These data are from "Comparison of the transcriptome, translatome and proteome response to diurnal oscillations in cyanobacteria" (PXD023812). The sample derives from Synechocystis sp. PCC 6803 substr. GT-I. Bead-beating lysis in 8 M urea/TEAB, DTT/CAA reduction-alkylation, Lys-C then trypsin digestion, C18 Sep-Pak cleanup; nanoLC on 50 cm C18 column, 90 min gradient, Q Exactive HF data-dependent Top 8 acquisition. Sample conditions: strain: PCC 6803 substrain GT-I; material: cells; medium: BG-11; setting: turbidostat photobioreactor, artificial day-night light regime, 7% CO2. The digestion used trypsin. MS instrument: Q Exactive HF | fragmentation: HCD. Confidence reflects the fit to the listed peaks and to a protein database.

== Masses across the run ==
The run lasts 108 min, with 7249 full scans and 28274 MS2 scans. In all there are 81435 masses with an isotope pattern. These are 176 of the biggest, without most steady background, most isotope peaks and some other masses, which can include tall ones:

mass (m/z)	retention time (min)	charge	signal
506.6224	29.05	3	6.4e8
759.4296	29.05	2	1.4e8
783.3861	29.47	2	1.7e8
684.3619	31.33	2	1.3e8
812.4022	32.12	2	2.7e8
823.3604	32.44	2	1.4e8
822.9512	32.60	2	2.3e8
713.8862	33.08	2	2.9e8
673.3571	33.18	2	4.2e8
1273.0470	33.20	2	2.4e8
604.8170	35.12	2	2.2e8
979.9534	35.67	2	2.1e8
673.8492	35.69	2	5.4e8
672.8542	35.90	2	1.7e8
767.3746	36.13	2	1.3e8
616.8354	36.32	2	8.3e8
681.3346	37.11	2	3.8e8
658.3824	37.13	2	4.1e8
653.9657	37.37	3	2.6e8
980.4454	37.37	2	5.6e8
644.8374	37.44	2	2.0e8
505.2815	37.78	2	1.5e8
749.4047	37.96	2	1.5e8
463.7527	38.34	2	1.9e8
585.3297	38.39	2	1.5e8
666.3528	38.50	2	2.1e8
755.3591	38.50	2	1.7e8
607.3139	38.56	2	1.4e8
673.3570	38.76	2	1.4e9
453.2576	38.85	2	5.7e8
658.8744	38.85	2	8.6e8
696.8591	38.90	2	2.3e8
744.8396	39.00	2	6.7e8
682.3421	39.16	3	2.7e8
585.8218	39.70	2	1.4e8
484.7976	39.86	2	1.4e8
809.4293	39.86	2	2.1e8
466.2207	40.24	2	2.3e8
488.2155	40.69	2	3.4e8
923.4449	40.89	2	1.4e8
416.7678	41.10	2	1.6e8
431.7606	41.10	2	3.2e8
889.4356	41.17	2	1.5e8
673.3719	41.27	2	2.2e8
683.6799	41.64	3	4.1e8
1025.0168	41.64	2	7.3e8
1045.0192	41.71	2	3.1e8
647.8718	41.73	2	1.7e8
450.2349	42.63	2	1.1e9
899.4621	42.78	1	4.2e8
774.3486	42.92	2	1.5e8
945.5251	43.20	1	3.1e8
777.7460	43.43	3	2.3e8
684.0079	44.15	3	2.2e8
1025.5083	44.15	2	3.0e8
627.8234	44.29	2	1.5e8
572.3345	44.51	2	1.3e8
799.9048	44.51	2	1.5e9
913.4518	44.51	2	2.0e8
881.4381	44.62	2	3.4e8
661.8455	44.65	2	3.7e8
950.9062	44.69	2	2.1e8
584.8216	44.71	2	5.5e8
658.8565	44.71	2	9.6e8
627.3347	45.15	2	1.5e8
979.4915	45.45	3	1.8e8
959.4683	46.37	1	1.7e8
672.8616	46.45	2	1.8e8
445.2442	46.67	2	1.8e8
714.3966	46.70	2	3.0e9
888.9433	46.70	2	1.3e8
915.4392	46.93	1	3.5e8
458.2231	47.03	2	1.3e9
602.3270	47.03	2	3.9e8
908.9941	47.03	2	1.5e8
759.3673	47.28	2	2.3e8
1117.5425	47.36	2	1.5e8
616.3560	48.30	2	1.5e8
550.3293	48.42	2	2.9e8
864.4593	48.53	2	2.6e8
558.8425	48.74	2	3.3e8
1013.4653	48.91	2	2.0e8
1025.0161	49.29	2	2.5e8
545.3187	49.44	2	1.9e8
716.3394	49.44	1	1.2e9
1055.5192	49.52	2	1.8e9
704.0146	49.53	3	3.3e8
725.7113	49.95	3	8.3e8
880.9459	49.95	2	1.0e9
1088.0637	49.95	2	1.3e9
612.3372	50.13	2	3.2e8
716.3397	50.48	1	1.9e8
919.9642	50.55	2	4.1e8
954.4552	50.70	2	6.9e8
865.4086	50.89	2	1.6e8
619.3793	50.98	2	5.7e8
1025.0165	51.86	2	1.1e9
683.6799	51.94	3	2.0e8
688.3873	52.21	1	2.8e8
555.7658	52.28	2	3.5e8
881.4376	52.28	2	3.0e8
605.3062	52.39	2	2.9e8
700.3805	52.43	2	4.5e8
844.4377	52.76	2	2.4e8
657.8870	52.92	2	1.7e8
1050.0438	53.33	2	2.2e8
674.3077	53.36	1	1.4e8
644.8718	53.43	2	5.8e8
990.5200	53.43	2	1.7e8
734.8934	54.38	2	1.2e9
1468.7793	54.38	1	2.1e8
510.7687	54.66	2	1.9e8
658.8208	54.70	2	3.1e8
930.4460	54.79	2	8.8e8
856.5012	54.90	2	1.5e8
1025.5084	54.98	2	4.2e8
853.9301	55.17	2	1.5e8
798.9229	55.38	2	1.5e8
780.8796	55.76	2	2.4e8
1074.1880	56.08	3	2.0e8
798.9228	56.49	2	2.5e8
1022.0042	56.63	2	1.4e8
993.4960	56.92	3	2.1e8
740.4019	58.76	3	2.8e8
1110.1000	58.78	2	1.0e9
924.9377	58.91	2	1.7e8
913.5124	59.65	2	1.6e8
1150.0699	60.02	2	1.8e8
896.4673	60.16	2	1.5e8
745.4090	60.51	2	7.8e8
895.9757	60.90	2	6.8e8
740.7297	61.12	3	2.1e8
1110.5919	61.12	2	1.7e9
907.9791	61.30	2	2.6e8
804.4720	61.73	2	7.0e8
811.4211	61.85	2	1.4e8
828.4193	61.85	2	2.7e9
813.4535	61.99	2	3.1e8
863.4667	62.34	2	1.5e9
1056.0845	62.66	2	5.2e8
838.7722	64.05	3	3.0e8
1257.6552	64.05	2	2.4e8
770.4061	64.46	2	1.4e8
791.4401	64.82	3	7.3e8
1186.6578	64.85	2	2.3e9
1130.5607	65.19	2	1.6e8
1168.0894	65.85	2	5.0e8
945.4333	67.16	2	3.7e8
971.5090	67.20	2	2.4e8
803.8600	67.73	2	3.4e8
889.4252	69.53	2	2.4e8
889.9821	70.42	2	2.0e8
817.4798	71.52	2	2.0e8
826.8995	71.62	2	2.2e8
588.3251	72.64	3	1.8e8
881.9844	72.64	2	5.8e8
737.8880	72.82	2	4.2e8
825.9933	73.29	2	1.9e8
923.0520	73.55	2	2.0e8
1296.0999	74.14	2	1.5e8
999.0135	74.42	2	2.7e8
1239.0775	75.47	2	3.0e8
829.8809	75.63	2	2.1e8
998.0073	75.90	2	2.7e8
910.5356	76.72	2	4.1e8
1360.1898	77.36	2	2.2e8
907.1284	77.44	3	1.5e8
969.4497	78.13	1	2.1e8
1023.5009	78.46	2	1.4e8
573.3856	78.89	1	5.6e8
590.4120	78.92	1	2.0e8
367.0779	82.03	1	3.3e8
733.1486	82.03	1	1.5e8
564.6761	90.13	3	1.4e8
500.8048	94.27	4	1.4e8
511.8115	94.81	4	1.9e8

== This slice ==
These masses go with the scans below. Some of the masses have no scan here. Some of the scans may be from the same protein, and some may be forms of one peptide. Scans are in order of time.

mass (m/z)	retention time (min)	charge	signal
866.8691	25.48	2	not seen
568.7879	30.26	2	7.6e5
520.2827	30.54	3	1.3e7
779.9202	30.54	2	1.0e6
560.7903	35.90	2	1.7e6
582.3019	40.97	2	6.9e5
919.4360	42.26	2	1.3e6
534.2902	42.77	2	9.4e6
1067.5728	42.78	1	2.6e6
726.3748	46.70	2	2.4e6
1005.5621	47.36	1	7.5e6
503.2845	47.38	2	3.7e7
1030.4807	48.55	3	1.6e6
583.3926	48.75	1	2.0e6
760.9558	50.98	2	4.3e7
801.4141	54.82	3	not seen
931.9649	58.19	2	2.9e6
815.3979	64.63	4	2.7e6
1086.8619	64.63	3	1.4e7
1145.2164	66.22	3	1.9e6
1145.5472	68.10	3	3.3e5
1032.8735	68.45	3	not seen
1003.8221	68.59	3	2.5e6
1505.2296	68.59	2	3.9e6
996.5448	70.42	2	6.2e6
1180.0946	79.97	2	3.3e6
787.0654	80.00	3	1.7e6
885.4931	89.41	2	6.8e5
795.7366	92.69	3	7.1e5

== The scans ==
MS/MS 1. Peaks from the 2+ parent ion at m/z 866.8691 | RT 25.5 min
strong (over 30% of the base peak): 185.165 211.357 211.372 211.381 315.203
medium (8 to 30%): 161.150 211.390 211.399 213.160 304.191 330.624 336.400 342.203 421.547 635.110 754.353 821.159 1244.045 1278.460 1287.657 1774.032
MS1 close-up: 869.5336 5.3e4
Putative peptide: IVEIC(cam)EM(ox)HDC(cam)DPAK (90%)
Fragment ions: {"y3": 315.203, "a2": 185.165, "b2": 213.160, "b3": 342.203, "y10": 1278.460}

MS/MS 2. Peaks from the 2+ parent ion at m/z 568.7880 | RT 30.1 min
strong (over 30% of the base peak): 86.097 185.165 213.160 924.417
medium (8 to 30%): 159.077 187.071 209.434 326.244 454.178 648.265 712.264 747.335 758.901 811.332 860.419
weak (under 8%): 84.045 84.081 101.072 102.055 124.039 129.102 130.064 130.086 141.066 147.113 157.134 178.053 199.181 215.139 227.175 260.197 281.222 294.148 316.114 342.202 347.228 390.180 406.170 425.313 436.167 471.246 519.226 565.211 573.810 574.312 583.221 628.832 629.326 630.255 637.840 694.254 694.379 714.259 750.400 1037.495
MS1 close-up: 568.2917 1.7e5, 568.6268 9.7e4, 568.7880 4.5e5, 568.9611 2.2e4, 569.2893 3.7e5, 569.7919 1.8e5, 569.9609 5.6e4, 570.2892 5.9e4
Putative peptide: VIIVEEC(cam)M(ox)K (99%)
Fragment ions: {"a2": 185.165, "immonium L/I": 86.097, "b2": 213.160, "y7": 924.417, "y7-CH4SO": 860.419, "y6": 811.332, "y5": 712.264, "y6-CH4SO": 747.335, "y5-CH4SO": 648.265, "b3": 326.244, "y3": 454.178, "y4": 583.221, "y1": 147.113, "y2": 294.148, "y4-CH4SO": 519.226, "y1-H2O": 129.102, "y3-CH4SO": 390.180, "immonium E": 102.055, "y5-H2O": 694.254, "internal II-CO": 199.181, "internal II": 227.175, "immonium K-NH3": 84.081, "immonium E-H2O": 84.045, "internal IVE": 342.202, "y1-NH3": 130.086, "y8": 1037.495, "y6++": 406.170, "y4-H2O": 565.211, "internal IVEE": 471.246, "b4": 425.313, "y3-H2O": 436.167}

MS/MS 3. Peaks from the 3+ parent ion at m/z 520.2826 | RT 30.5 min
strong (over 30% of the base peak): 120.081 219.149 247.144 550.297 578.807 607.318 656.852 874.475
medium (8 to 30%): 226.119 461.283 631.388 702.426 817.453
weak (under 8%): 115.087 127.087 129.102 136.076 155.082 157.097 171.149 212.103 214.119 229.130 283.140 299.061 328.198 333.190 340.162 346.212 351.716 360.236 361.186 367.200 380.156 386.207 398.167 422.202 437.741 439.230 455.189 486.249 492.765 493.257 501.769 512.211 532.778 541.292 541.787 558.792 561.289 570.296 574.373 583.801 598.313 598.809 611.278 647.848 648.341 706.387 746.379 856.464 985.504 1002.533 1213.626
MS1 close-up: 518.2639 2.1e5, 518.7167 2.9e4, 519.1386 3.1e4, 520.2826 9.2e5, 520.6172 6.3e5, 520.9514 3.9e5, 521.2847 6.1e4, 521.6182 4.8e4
Putative peptide: FVVGGPQGDAGLTGRK (99%)
Fragment ions: {"a2": 219.149, "immonium F": 120.081, "y14++": 656.852, "y13++": 607.318, "b2": 247.144, "y11++": 550.297, "y9": 874.475, "y12++": 578.807, "y7": 702.426, "y6": 631.388, "y4": 461.283, "internal PQ": 226.119, "y8": 817.453, "y10": 1002.533, "y3": 360.236, "internal GGPQ": 340.162, "y14-NH3++": 648.341, "y13-NH3++": 598.809, "y15++": 706.387, "y10-NH3++": 493.257, "internal PQGD": 398.167, "internal GPQ": 283.140, "b3-H2O": 328.198, "y5": 574.373, "internal GP": 155.082, "y11-NH3++": 541.787, "y13-H2O++": 598.313, "y10++": 501.769, "y7++": 351.716, "y14-H2O++": 647.848, "internal VG": 157.097, "y11-H2O++": 541.292, "internal GP-CO": 127.087, "y1-H2O": 129.102, "y9++": 437.741, "y13": 1213.626, "y10-NH3": 985.504, "b3": 346.212, "y12-NH3++": 570.296, "internal VGG": 214.119, "y10-H2O++": 492.765, "internal GGP": 212.103, "y9-H2O": 856.464}

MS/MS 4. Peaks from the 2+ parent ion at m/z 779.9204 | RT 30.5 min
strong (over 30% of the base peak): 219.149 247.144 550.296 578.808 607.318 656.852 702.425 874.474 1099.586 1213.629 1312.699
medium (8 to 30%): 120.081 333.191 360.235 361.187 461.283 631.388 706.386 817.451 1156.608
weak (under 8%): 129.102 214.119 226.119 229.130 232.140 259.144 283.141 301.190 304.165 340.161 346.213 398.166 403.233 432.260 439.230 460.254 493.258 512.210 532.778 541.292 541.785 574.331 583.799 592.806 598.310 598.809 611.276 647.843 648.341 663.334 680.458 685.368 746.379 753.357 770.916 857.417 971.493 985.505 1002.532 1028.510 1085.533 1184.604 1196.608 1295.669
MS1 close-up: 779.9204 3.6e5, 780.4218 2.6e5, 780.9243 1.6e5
Same neutral mass as scan 3, in a different charge state and at about the same time. The peaks in common include that scan's y9, y10, y11++, y12++, y13, y13++, y14++ and y15++.
Putative peptide: FVVGGPQGDAGLTGRK (99%)
Fragment ions: {"y14++": 656.852, "b2": 247.144, "y13": 1213.629, "y13++": 607.318, "a2": 219.149, "y11++": 550.296, "y11": 1099.586, "y7": 702.425, "y12++": 578.808, "y14": 1312.699, "y9": 874.474, "y12": 1156.608, "immonium F": 120.081, "y6": 631.388, "y4": 461.283, "y15++": 706.386, "y8": 817.451, "y3": 360.235, "y14-NH3++": 648.341, "y10": 1002.532, "b3": 346.213, "internal PQ": 226.119, "prec-H2O++": 770.916, "y13-NH3++": 598.809, "a5": 432.260, "b5": 460.254, "b4": 403.233, "y13-NH3": 1196.608, "internal GGPQ": 340.161, "y14-H2O++": 647.843, "internal PQGD": 398.166, "y10-NH3++": 493.258, "b9": 857.417, "y10-NH3": 985.505, "internal GPQ": 283.141, "y11-H2O++": 541.292, "b7": 685.368, "y13-H2O++": 598.310, "y14-NH3": 1295.669, "y1-H2O": 129.102, "y11-NH3++": 541.785, "internal VGG": 214.119}

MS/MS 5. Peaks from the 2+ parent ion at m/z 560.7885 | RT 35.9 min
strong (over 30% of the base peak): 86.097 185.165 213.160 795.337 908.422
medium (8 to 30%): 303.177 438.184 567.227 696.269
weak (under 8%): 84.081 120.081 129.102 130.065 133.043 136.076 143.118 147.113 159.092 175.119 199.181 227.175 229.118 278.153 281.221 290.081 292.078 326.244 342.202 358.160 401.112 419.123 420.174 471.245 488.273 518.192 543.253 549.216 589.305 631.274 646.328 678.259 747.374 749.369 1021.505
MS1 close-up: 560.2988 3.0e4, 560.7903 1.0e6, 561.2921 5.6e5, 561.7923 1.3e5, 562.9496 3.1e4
Compared with scan 2, the neutral mass is about 16.00 Da lighter. Recurring here: scan 2's b2, b3 and y1. Moved by the same mass: scan 2's y2 to 278.153, y3 to 438.184, y4 to 567.227, y5 to 696.269, y6 to 795.337.
Putative peptide: VIIVEEC(cam)MK (99%)
Fragment ions: {"a2": 185.165, "immonium L/I": 86.097, "b2": 213.160, "y7": 908.422, "y6": 795.337, "y5": 696.269, "y3": 438.184, "y4": 567.227, "b3": 326.244, "y5-H2O": 678.259, "internal II-CO": 199.181, "internal EEC(cam)": 419.123, "y2": 278.153, "y4-H2O": 549.216, "y8": 1021.505, "y1": 147.113, "y1-H2O": 129.102, "internal EEC(cam)-H2O": 401.112, "internal VE": 229.118, "internal II": 227.175, "internal VEEC(cam)": 518.192, "internal IVEE": 471.245, "internal VEE": 358.160, "internal EC(cam)": 290.081, "immonium C(cam)": 133.043, "internal IVE": 342.202, "immonium K-NH3": 84.081, "internal C(cam)M": 292.078, "y3-H2O": 420.174}

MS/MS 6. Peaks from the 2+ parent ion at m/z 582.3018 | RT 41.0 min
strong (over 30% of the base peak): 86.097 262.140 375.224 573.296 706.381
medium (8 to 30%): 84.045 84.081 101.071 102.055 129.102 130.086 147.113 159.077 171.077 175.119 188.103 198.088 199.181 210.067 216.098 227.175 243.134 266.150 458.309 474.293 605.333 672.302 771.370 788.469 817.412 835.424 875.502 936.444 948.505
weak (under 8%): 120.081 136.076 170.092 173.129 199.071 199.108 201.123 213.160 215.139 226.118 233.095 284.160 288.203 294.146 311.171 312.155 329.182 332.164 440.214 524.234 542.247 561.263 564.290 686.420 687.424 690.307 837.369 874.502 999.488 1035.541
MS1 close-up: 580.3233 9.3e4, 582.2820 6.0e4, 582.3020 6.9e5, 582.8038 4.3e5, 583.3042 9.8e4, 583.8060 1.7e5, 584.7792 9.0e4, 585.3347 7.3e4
Putative peptide: QSLETMVLDK (99%)
Fragment ions: {"immonium L/I": 86.097, "prec-H2O++": 573.296, "y6": 706.381, "y2": 262.140, "y3": 375.224, "y7": 835.424, "a1": 101.071, "y1": 147.113, "immonium E-H2O": 84.045, "b2-H2O": 198.088, "y8": 948.505, "y1-H2O": 129.102, "y5": 605.333, "y4": 474.293, "b7-H2O": 771.370, "b2": 216.098, "immonium E": 102.055, "y7-H2O": 817.412, "b6-H2O": 672.302, "y1-NH3": 130.086, "immonium K-NH3": 84.081, "internal LE": 243.134, "a2": 188.103, "y9": 1035.541, "b9-H2O": 999.488, "b3-NH3": 312.155, "b2-NH3": 199.071, "b4-H2O": 440.214, "b3-H2O": 311.171, "internal LE-CO": 215.139, "internal SL": 201.123, "internal TMV": 332.164, "internal SL-CO": 173.129, "internal TM": 233.095, "b5-NH3": 542.247, "b6": 690.307, "internal VL": 213.160, "b3": 329.182}

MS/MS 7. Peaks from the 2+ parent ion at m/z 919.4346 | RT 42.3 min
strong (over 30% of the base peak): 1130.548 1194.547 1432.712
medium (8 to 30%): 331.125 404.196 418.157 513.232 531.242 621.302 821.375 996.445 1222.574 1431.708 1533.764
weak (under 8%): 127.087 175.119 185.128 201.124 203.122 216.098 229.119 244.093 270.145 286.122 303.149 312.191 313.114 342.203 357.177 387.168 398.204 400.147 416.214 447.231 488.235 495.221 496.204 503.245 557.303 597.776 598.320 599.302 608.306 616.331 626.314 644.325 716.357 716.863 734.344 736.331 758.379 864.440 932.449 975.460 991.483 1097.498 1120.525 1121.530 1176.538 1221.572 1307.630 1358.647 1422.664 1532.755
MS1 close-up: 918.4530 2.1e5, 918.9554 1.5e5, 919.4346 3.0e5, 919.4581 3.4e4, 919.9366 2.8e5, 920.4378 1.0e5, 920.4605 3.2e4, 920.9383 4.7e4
Putative peptide: LSSQDIPTPYN(deam)GM(ox)LER (99%)
Fragment ions: {"y10": 1194.547, "y10-CH4SO": 1130.548, "b5": 531.242, "y8": 996.445, "internal SQD": 331.125, "y5": 621.302, "internal SSQD": 418.157, "b5-H2O": 513.232, "y8-CH4SO": 932.449, "y10-H2O": 1176.538, "y5-CH4SO": 557.303, "b6": 644.325, "b4": 416.214, "a6": 616.331, "y6": 736.331, "b2": 201.124, "y11": 1307.630, "y1": 175.119, "b6-H2O": 626.314, "internal QDI": 357.177, "y12": 1422.664, "a5": 503.245, "y9": 1097.498, "b4-H2O": 398.204, "internal IPT": 312.191, "y10++": 597.776, "b3-H2O": 270.145, "internal SQD-H2O": 313.114}

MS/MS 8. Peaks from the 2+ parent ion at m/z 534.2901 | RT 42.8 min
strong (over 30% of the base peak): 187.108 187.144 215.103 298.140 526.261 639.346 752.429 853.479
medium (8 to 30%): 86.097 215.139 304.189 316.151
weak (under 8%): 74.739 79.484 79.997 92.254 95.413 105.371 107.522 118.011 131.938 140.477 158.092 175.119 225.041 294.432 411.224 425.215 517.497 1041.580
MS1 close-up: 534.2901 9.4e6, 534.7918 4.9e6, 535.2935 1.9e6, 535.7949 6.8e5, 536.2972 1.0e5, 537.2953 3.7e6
Putative peptide: DVTILTYSR (99%)
Fragment ions: {"y5": 639.346, "a2": 187.108, "y7": 853.479, "internal TI-CO": 187.144, "y6": 752.429, "y4": 526.261, "b2": 215.103, "b3-H2O": 298.140, "b3": 316.151, "immonium L/I": 86.097, "internal TI": 215.139, "b4-H2O": 411.224, "y3": 425.215, "y1": 175.119, "y1-NH3": 158.092}

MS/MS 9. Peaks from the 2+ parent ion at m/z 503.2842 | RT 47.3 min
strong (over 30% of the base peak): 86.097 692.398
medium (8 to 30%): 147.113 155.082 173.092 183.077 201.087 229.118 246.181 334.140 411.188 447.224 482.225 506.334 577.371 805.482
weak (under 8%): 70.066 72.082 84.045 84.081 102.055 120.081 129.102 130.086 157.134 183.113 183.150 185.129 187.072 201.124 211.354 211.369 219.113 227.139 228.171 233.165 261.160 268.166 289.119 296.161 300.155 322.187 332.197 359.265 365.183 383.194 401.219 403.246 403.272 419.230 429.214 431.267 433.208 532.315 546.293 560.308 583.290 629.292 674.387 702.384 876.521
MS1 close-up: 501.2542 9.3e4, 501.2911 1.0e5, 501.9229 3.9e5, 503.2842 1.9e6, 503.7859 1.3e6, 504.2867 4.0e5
Putative peptide: EALDAFIVK (99%)
Fragment ions: {"immonium L/I": 86.097, "y6": 692.398, "y5": 577.371, "y2": 246.181, "a2": 173.092, "y1": 147.113, "internal DAF": 334.140, "b2": 201.087, "internal LDAF": 447.224, "y4": 506.334, "b2-H2O": 183.077, "y7": 805.482, "b4-H2O": 411.188, "b5-H2O": 482.225, "internal LD": 229.118, "y3": 359.265, "y1-NH3": 130.086, "a1": 102.055, "b3-H2O": 296.161, "y1-H2O": 129.102, "immonium F": 120.081, "internal AFI": 332.197, "internal ALD": 300.155, "internal AL-CO": 157.134, "immonium E-H2O": 84.045, "internal LD-CO": 201.124, "internal FI": 261.160, "immonium K-NH3": 84.081, "y6-H2O": 674.387, "y7++": 403.246, "b6-H2O": 629.292, "internal FI-CO": 233.165, "immonium V": 72.082, "internal AF": 219.113, "internal AL": 185.129, "y2-H2O": 228.171, "y8": 876.521, "internal AFIV": 431.267, "internal DA": 187.072}

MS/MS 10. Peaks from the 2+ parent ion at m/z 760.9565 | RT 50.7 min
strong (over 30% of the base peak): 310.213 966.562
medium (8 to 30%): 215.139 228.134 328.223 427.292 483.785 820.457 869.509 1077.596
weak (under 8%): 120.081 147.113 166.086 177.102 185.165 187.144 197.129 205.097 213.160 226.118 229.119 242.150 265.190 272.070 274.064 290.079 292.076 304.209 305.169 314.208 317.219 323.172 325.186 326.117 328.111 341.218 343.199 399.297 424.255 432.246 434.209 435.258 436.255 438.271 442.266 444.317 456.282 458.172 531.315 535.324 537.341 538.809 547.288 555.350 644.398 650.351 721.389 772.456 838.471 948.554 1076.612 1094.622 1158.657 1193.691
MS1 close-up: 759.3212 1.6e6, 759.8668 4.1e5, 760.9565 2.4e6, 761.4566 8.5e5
Putative peptide: LTIVQPPQIVDAVK (99%)
Fragment ions: {"y9": 966.562, "b3-H2O": 310.213, "y10-NH3": 1077.596, "y9++": 483.785, "b2": 215.139, "b3": 328.223, "y8": 869.509, "b4": 427.292, "internal VQ": 228.134, "b2-H2O": 197.129, "a4": 399.297, "y11": 1193.691, "internal IV-CO": 185.165, "internal PPQIVD": 650.351, "internal IV": 213.160, "y10": 1094.622, "internal IVQ": 341.218, "a2": 187.144, "y10-H2O++": 538.809, "y10-H2O": 1076.612, "internal PPQIV": 535.324, "internal TIVQ": 442.266, "y5": 531.315, "internal TIV": 314.208, "b5": 555.350, "internal IVQP": 438.271, "internal PPQI": 436.255, "y4": 432.246, "b5-H2O": 537.341, "y1": 147.113, "y8++": 435.258, "y9-H2O": 948.554, "y6": 644.398, "y3": 317.219, "internal QI": 242.150, "internal QPP": 323.172, "internal VQP": 325.186, "y7": 772.456, "internal QP": 226.118}

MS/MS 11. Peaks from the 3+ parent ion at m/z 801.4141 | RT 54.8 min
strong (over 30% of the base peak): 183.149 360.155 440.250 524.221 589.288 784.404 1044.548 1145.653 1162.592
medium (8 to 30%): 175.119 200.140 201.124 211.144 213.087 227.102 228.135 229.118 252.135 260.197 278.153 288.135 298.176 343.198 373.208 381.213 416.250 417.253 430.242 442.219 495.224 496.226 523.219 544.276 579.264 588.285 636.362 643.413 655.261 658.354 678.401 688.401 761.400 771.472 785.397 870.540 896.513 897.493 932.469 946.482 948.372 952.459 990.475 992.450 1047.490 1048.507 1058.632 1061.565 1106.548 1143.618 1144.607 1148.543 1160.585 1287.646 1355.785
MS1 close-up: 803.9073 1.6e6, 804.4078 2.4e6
Putative peptide: none found

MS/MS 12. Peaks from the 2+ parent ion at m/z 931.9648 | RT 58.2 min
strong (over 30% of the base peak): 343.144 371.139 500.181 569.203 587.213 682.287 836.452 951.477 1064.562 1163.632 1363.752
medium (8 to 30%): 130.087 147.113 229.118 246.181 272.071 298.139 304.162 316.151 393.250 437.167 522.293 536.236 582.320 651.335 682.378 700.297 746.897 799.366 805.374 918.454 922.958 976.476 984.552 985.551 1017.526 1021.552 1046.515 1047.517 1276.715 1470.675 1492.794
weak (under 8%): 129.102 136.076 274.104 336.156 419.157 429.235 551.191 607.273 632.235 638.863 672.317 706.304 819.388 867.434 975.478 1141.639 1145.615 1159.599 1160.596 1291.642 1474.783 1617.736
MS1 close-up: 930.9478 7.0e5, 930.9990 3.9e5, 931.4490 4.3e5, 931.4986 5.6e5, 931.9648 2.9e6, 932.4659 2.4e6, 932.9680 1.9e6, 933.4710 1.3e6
Putative peptide: C(pyrocam)GAVESLVIDGKEEFVK (70%); else another sequence or form (30%)
Fragment ions: {"b4": 371.139, "y9": 1064.562, "y10": 1163.632, "b6-H2O": 569.203, "b7-H2O": 682.287, "y8": 951.477, "a4": 343.144, "b5": 500.181, "y7": 836.452, "y12": 1363.752, "b6": 587.213, "y11": 1276.715, "y12++": 682.378, "y1": 147.113, "y13": 1492.794, "b8": 799.366, "internal VE": 229.118, "y13++": 746.897, "b14": 1470.675, "y1-NH3": 130.087, "b7": 700.297, "y4": 522.293, "y3": 393.250, "y2": 246.181, "internal VES": 316.151, "internal VES-H2O": 298.139, "y10++": 582.320, "prec-H2O++": 922.958, "y5": 651.335, "b3": 272.071, "y1-H2O": 129.102, "y11++": 638.863, "b15": 1617.736, "y13-H2O": 1474.783, "internal VESL": 429.235, "y10-H2O": 1145.615}

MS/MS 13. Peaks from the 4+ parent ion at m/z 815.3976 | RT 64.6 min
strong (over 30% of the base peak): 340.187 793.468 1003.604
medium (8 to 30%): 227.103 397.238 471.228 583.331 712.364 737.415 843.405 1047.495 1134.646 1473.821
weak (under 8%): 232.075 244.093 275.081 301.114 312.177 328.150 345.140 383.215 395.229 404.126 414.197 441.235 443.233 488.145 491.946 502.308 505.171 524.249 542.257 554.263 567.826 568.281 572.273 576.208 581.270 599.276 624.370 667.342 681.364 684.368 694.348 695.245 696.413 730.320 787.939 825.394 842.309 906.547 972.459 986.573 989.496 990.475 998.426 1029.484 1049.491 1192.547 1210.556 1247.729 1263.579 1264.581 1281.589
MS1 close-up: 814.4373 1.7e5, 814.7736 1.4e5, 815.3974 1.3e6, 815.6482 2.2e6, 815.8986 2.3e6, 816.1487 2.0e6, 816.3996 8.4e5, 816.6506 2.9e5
Putative peptide: IGAGDQGLMFGYAC(cam)NETPELMPLPISLAHR (99%)
Fragment ions: {"y9": 1003.604, "y7": 793.468, "internal PEL": 340.187, "y7++": 397.238, "y13++": 737.415, "internal PE": 227.103, "y10": 1134.646, "y5": 583.331, "b11": 1047.495, "internal PELM": 471.228, "y13": 1473.821, "b8": 712.364, "b9": 843.405, "y11": 1247.729, "b10": 990.475, "y9++": 502.308, "internal DQ": 244.093, "y14++": 787.939, "b13": 1281.589, "b12": 1210.556, "y3": 383.215, "internal C(cam)N": 275.081, "y8": 906.547, "internal PELMPL": 681.364, "b8-H2O": 694.348, "y6": 696.413, "b7": 599.276, "internal C(cam)NE": 404.126, "internal TPEL": 441.235, "b9-H2O": 825.394, "y13+++": 491.946, "b7-H2O": 581.270, "b11-H2O": 1029.484, "y10++": 567.826, "internal C(cam)NET": 505.171, "internal ETP": 328.150, "internal NET": 345.140, "y17++": 989.496, "a8": 684.368, "b5": 414.197, "y9-NH3": 986.573, "b6": 542.257, "b10-H2O": 972.459, "internal PELMP": 568.281, "b6-H2O": 524.249, "y2": 312.177, "b13-H2O 13C": 1264.581, "b13-H2O": 1263.579, "internal AC(cam)": 232.075, "internal GDQ": 301.114, "b12-H2O": 1192.547, "y11++": 624.370}

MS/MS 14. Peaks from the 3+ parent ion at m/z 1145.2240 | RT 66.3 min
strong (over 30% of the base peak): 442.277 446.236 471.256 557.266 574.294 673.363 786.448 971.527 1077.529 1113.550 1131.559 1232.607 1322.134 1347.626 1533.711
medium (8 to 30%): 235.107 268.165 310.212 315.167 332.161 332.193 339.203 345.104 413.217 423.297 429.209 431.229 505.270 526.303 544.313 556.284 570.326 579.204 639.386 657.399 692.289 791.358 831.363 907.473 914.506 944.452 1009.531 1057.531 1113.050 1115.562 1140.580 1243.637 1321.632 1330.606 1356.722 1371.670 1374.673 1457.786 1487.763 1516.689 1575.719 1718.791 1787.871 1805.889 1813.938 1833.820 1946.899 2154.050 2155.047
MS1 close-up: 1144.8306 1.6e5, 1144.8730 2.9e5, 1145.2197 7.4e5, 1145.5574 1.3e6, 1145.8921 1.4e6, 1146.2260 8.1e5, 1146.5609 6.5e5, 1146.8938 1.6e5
Putative peptide: SFPVILSDGAQQMLLDGQWDTC(cam)GQLVQNQGK (99%)
Fragment ions: {"y5": 574.294, "y6": 673.363, "y4": 446.236, "y12": 1347.626, "y9": 971.527, "y7": 786.448, "y11": 1232.607, "y13": 1533.711, "y5-NH3": 557.266, "y10": 1131.559, "b4": 431.229, "internal PVI": 310.212, "b5": 544.313, "b5-H2O": 526.303, "y16": 1833.820, "b12": 1243.637, "b3": 332.161, "y3": 332.193, "y15": 1718.791, "b13": 1374.673, "b4-H2O": 413.217, "b6-H2O": 639.386, "b2": 235.107, "b14": 1487.763, "y12-NH3": 1330.606, "y3-NH3": 315.167, "b6": 657.399, "y17": 1946.899, "y13-NH3": 1516.689, "internal PVIL": 423.297, "y8": 914.506, "y4-NH3": 429.209}

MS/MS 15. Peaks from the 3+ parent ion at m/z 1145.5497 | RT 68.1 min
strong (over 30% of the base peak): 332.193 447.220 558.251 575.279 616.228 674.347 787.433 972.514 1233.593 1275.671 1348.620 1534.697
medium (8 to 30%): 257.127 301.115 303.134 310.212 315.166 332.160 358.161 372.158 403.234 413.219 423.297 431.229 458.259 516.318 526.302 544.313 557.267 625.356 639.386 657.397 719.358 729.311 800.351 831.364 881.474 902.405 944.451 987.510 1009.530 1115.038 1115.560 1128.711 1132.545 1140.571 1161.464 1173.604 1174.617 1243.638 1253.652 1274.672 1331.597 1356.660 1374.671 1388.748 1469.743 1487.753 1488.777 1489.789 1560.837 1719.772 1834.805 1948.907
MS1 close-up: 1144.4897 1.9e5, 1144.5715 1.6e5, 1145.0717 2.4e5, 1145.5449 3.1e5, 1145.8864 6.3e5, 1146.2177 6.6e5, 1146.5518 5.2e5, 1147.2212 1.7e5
Compared with scan 14, this peptide measures about 0.98 Da heavier. Recurring here: that scan's b3, b4, b5, b6, b12, b13, b14 and y3. Moved by the same mass: scan 14's y4 to 447.220, y5 to 575.279, y6 to 674.347, y7 to 787.433, y9 to 972.514.
Putative peptide: SFPVILSDGAQQMLLDGQWDTC(cam)GQLVQN(deam)QGK (98%)
Fragment ions: {"y4": 447.220, "y5": 575.279, "y5-NH3": 558.251, "y6": 674.347, "y12": 1348.620, "y9": 972.514, "y7": 787.433, "y3": 332.193, "y13": 1534.697, "y11": 1233.593, "internal PVI": 310.212, "b4": 431.229, "y10": 1132.545, "b5-H2O": 526.302, "b5": 544.313, "b13": 1374.671, "b6-H2O": 639.386, "y15": 1719.772, "b3": 332.160, "b12": 1243.638, "y16": 1834.805, "b6": 657.397, "b11": 1115.560, "y12-NH3": 1331.597, "internal PVIL": 423.297, "a5": 516.318, "b4-H2O": 413.219, "y3-NH3": 315.166, "b14": 1487.753, "b13-H2O": 1356.660, "b10": 987.510, "internal QQ": 257.127, "a4": 403.234, "b14-H2O": 1469.743, "internal DGQ": 301.115, "internal PVILSD": 625.356}

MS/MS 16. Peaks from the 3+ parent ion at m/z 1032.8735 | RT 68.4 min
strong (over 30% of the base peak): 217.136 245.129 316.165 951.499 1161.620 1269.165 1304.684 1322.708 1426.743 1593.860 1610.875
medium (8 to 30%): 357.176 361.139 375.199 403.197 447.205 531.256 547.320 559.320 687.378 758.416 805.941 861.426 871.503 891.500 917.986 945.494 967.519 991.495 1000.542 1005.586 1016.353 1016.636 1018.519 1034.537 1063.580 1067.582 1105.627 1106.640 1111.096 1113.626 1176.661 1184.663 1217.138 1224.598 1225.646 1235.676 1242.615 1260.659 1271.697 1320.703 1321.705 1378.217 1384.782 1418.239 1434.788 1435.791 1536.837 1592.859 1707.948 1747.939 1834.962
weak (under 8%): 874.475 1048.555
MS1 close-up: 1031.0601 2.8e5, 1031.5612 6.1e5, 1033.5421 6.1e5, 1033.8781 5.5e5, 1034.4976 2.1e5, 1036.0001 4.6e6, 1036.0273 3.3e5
Putative peptide: MIPFASQTSSLVSHPELSALELAQALAER (99%)
Fragment ions: {"a2": 217.136, "y27+++": 951.499, "y15": 1610.875, "y25++": 1304.684, "y27++": 1426.743, "y24++": 1269.165, "b2": 245.129, "internal PFA": 316.165, "y22++": 1161.620, "y15-NH3": 1593.860, "y9": 1000.542, "y7": 758.416, "y21++": 1111.096, "y26++": 1378.217, "y23++": 1225.646, "y12": 1271.697, "y10": 1113.626, "y15-H2O": 1592.859, "y8": 871.503, "y6": 687.378, "y15++": 805.941, "y17": 1834.962, "y3": 375.199, "y11": 1184.663, "internal PFAS": 403.197, "y17++": 917.986, "y23-NH3++": 1217.138, "internal PFASQ": 531.256, "y18++": 967.519, "y27-NH3++": 1418.239, "y5": 559.320, "y13": 1384.782, "y20++": 1067.582, "y16": 1747.939, "y16++": 874.475}

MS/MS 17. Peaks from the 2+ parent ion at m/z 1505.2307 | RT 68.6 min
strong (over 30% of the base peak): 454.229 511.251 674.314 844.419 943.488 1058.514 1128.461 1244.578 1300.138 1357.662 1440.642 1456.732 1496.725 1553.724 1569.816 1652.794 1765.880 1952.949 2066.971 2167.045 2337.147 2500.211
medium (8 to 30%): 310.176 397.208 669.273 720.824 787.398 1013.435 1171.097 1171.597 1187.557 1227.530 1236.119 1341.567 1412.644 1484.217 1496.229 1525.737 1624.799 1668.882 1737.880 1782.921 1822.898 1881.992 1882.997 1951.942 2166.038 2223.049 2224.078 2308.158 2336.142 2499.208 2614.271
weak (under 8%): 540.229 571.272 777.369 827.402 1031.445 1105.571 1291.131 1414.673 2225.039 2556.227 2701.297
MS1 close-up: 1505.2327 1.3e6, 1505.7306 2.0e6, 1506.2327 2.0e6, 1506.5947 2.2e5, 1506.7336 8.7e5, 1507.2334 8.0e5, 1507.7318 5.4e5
Putative peptide: (pyro)-QALDEEMGRDVNVLVLGEDVGLYGGSYK (99%)
Fragment ions: {"y9": 943.488, "b15": 1652.794, "y13": 1357.662, "y12": 1244.578, "y5": 511.251, "y6": 674.314, "b16": 1765.880, "y8": 844.419, "b19": 2066.971, "prec-NH3++": 1496.725, "b14": 1553.724, "b13": 1440.642, "y14": 1456.732, "b10": 1128.461, "b20 13C": 2167.045, "y24++": 1300.138, "y10": 1058.514, "b23 13C": 2500.211, "b22 13C": 2337.147, "y15": 1569.816, "y4": 454.229, "b18 13C": 1952.949, "b20": 2166.038, "prec-H2O++": 1496.229, "y22++ 13C": 1171.597, "y2": 310.176, "b18": 1951.942, "a15": 1624.799, "b12": 1341.567, "b22": 2336.142, "y18 13C": 1882.997, "y7": 787.398, "y3": 397.208, "b11": 1227.530, "b23": 2499.208, "a13": 1412.644, "a16": 1737.880, "y18": 1881.992, "y22++": 1171.097, "y17": 1782.921, "b17": 1822.898, "y11": 1187.557, "b9": 1013.435, "y16": 1668.882, "a14": 1525.737, "a22": 2308.158, "b21": 2223.049, "b6": 669.273, "b14++": 777.369, "b5": 540.229, "y21++": 1105.571, "b24": 2556.227, "y24-H2O++": 1291.131}

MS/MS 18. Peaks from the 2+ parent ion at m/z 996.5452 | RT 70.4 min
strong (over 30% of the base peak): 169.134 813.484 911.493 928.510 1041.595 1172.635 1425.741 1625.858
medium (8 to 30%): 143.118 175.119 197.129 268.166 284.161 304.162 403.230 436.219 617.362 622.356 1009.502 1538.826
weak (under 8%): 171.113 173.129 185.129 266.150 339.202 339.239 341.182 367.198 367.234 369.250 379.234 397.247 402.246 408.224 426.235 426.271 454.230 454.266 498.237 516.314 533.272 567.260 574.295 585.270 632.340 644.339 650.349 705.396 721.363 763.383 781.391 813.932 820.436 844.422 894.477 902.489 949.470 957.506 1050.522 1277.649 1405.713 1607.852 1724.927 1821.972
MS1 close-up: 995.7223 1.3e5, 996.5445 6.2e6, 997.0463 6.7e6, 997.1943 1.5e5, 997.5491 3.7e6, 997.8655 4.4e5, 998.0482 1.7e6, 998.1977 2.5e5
Putative peptide: GIPVSLN(-nh3)GVMLDPVTLVER (70%); else another sequence or form (30%)
Fragment ions: {"y7": 813.484, "y17++": 911.493, "y15": 1625.858, "y10": 1172.635, "internal PV-CO": 169.134, "y8": 928.510, "y13": 1425.741, "y9": 1041.595, "internal PVS": 284.161, "internal PV": 197.129, "y14": 1538.826, "b3": 268.166, "y1": 175.119, "y5": 617.362, "a2": 143.118, "y3": 403.230, "y2": 304.162, "y4": 516.314, "internal PVS-H2O": 266.150, "y16": 1724.927, "y17-H2O++": 902.489, "y17": 1821.972, "b5": 454.266, "b2": 171.113, "a4": 339.239, "a5": 426.271, "internal IPVS": 397.247, "b4": 367.234, "internal LN(-nh3)GV": 367.198, "y15-H2O": 1607.852}

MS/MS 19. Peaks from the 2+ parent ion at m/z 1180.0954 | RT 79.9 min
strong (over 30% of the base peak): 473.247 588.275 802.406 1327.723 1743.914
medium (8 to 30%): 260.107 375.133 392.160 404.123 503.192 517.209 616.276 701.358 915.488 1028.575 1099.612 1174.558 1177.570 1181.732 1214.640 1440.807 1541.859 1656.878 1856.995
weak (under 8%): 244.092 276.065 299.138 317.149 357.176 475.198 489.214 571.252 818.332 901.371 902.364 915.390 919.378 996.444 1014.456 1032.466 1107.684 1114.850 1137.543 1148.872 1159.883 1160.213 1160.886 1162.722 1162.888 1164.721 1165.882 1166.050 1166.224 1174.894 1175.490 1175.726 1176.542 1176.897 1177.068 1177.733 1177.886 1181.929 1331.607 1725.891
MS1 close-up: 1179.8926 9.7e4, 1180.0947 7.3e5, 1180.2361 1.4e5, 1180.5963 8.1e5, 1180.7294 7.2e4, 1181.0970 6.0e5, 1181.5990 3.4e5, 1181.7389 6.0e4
Putative peptide: VC(cam)DQISDTILDALLTLDPNSR (99%)
Fragment ions: {"y4": 473.247, "y16": 1743.914, "y7": 802.406, "y12": 1327.723, "y5": 588.275, "y11": 1214.640, "y8": 915.488, "b4": 503.192, "y10": 1099.612, "y9": 1028.575, "b2": 260.107, "internal C(cam)DQ": 404.123, "y6": 701.358, "y13": 1440.807, "y14": 1541.859, "b5": 616.276, "internal C(cam)DQI": 517.209, "b3": 375.133, "y15": 1656.878, "y17": 1856.995, "internal DQ": 244.092, "b9-H2O": 1014.456, "b8-H2O": 901.371, "b9": 1032.466, "b8": 919.378, "internal C(cam)D": 276.065, "y16-H2O": 1725.891, "b12": 1331.607, "b8-NH3": 902.364, "internal DQI": 357.176, "b7": 818.332, "y5-NH3": 571.252, "a4": 475.198}

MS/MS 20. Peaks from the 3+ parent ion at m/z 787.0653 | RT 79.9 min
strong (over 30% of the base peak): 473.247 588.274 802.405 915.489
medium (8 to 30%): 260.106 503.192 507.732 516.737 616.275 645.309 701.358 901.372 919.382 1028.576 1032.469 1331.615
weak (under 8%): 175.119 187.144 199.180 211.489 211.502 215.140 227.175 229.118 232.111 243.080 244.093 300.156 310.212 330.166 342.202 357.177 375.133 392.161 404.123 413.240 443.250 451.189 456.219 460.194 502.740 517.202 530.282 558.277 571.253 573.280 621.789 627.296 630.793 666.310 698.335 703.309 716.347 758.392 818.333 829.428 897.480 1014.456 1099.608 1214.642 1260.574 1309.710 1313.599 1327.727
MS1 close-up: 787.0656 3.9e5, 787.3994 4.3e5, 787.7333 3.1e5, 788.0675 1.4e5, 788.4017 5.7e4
The same neutral mass as scan 19, at another charge and at about the same time. The peaks in common include scan 19's y5, y6, y7, y8, y9, y10, y11 and y12.
Putative peptide: VC(cam)DQISDTILDALLTLDPNSR (99%)
Fragment ions: {"y4": 473.247, "y7": 802.405, "y8": 915.489, "y5": 588.274, "y6": 701.358, "b5": 616.275, "b8": 919.382, "b9": 1032.469, "b4": 503.192, "y9": 1028.576, "b8-H2O": 901.372, "b12": 1331.615, "b2": 260.106, "internal LDA": 300.156, "b9-H2O": 1014.456, "internal LD": 229.118, "y11": 1214.642, "y8-H2O": 897.480, "b3": 375.133, "y4-NH3": 456.219, "internal TI": 215.140, "internal C(cam)DQ": 404.123, "internal TI-CO": 187.144, "internal DTIL": 443.250, "y10": 1099.608, "b7": 818.333, "b11": 1260.574, "y12": 1327.727, "b12-H2O": 1313.599, "y1": 175.119, "internal ILD": 342.202, "b6": 703.309, "internal DTI": 330.166, "y5-NH3": 571.253, "internal IL-CO": 199.180, "internal DQI": 357.177, "internal IL": 227.175, "internal DQ": 244.093, "y12-H2O": 1309.710, "a2": 232.111, "internal ILDA": 413.240}

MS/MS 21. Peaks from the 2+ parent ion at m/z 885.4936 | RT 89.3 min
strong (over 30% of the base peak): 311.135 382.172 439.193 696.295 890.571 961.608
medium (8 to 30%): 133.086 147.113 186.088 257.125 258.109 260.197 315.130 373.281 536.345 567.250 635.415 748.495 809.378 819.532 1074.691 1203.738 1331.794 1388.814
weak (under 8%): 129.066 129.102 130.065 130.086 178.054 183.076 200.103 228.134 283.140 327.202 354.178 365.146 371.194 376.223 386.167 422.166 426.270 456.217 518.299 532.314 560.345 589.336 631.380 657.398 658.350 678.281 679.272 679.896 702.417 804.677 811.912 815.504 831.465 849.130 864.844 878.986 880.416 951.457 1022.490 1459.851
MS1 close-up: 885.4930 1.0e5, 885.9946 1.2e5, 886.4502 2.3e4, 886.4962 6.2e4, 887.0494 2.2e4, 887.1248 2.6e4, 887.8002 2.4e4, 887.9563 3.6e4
Putative peptide: (pyro)-QAQAGQELAAALVYLLK (99%)
Fragment ions: {"b3": 311.135, "b7": 696.295, "b4": 382.172, "y9": 961.608, "y8": 890.571, "b5": 439.193, "y10": 1074.691, "y4": 536.345, "y11": 1203.738, "y13": 1388.814, "y7": 819.532, "b6": 567.250, "y1": 147.113, "y6": 748.495, "y5": 635.415, "internal QE": 258.109, "y3": 373.281, "internal QAG": 257.125, "y2": 260.197, "y12": 1331.794, "b8": 809.378, "internal GQE": 315.130, "internal GQ": 186.088, "internal AGQE": 386.167, "b9": 880.416, "internal AQ": 200.103, "b11": 1022.490, "internal AG": 129.066, "internal QEL": 371.194, "b2": 183.076, "a3": 283.140, "b10": 951.457, "y1-H2O": 129.102, "internal LVY": 376.223, "b4-NH3": 365.146, "y1-NH3": 130.086, "b5-NH3": 422.166, "b7-H2O": 678.281, "y12-H2O++": 657.398, "internal LAAA": 327.202, "a4": 354.178, "b7-NH3": 679.272, "y14": 1459.851}

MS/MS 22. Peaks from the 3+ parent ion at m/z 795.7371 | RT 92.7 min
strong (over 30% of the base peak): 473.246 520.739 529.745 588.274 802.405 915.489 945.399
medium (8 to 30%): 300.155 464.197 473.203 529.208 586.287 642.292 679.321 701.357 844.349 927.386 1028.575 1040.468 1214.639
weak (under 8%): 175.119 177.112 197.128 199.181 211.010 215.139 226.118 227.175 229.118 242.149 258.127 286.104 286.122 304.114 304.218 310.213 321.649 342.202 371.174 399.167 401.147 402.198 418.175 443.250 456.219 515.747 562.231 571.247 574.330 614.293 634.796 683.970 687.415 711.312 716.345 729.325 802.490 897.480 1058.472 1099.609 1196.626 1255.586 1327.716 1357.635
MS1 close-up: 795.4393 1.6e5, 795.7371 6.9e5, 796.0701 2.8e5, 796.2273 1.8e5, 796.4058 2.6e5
Relative to scan 19, this peptide measures about 26.01 Da heavier. Shared peaks include scan 19's y5, y6, y7, y8, y9, y10, y11 and y12. Shifted by that mass: that scan's b2 to 286.122, b3 to 401.147, b4 to 529.208, b5 to 642.292, b7 to 844.349.
Putative peptide: (+26)-VC(cam)DQISDTILDALLTLDPNSR (85%); else another sequence or form (15%)
Fragment ions: {"y4": 473.246, "y7": 802.405, "y8": 915.489, "b8": 945.399, "y5": 588.274, "y6": 701.357, "b5": 642.292, "b4": 529.208, "b8-H2O": 927.386, "y9": 1028.575, "b9-H2O": 1040.468, "internal LDA": 300.155, "y11": 1214.639, "b7": 844.349, "internal ILD": 342.202, "b6": 729.325, "internal LD": 229.118, "b6-H2O": 711.312, "y8-H2O": 897.480, "a2": 258.127, "b2": 286.122, "y10": 1099.609, "y4-NH3": 456.219, "b3": 401.147, "a5": 614.293, "internal DTIL": 443.250, "y12": 1327.716, "internal SDT-H2O": 286.104, "y1": 175.119, "internal IL-CO": 199.181, "y5-NH3": 571.247, "internal TI": 215.139, "internal TI-H2O": 197.128, "y11-H2O": 1196.626, "internal QI": 242.149, "b12": 1357.635, "internal IL": 227.175, "internal SDT": 304.114}

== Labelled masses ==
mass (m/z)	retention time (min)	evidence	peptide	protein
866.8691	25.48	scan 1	IVEIC(cam)EM(ox)HDC(cam)DPAK	cpcS2
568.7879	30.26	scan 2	VIIVEEC(cam)M(ox)K	pdhB
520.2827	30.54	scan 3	FVVGGPQGDAGLTGRK	metK
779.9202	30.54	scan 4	FVVGGPQGDAGLTGRK	metK
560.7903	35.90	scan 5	VIIVEEC(cam)MK	pdhB
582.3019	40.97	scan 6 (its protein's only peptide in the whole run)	QSLETMVLDK	purE (rests on one peptide)
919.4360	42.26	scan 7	LSSQDIPTPYN(deam)GM(ox)LER	pdhB
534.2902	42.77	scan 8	DVTILTYSR	pdhB
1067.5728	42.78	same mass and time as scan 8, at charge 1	DVTILTYSR	pdhB
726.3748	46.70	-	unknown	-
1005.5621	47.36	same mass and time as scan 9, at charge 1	EALDAFIVK	argG
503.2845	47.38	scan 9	EALDAFIVK	argG
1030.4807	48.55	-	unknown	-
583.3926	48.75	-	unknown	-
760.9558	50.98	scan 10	LTIVQPPQIVDAVK	pdhB
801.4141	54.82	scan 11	unknown	-
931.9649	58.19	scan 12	C(pyrocam)GAVESLVIDGKEEFVK (uncertain)	argG, if the peptide is right
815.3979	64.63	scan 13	IGAGDQGLMFGYAC(cam)NETPELMPLPISLAHR	metK
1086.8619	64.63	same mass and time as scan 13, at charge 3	IGAGDQGLMFGYAC(cam)NETPELMPLPISLAHR	metK
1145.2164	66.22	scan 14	SFPVILSDGAQQMLLDGQWDTC(cam)GQLVQNQGK	leuD
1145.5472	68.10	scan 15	SFPVILSDGAQQMLLDGQWDTC(cam)GQLVQN(deam)QGK	leuD
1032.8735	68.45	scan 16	MIPFASQTSSLVSHPELSALELAQALAER	Ssr0657 protein (P74434)
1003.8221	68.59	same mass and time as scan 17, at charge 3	(pyro)-QALDEEMGRDVNVLVLGEDVGLYGGSYK	pdhB
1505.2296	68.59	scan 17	(pyro)-QALDEEMGRDVNVLVLGEDVGLYGGSYK	pdhB
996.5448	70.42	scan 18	GIPVSLN(-nh3)GVMLDPVTLVER (uncertain)	argG, if the peptide is right
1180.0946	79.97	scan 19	VC(cam)DQISDTILDALLTLDPNSR	metK
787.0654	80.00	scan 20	VC(cam)DQISDTILDALLTLDPNSR	metK
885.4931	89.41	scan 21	(pyro)-QAQAGQELAAALVYLLK	Ssr0657 protein (P74434)
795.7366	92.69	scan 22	(+26)-VC(cam)DQISDTILDALLTLDPNSR	metK

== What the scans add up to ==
- Scans 2, 5, 7, 8, 10 and 17: 5 peptides of Pyruvate dehydrogenase E1 beta subunit (pdhB, P73405). These scans cover residues 12-39, 203-211, 256-264 and 291-320 of its 324 residues.
- Scans 3, 4, 13, 19, 20 and 22: 3 peptides of S-adenosylmethionine synthase (metK, P72871). These scans cover residues 26-46, 132-161 and 258-273 of its 426 residues.
- Scans 16 and 21: 2 peptides of Ssr0657 protein (ssr0657, P74434). These scans cover residues 1-29 and 45-61 of its 97 residues.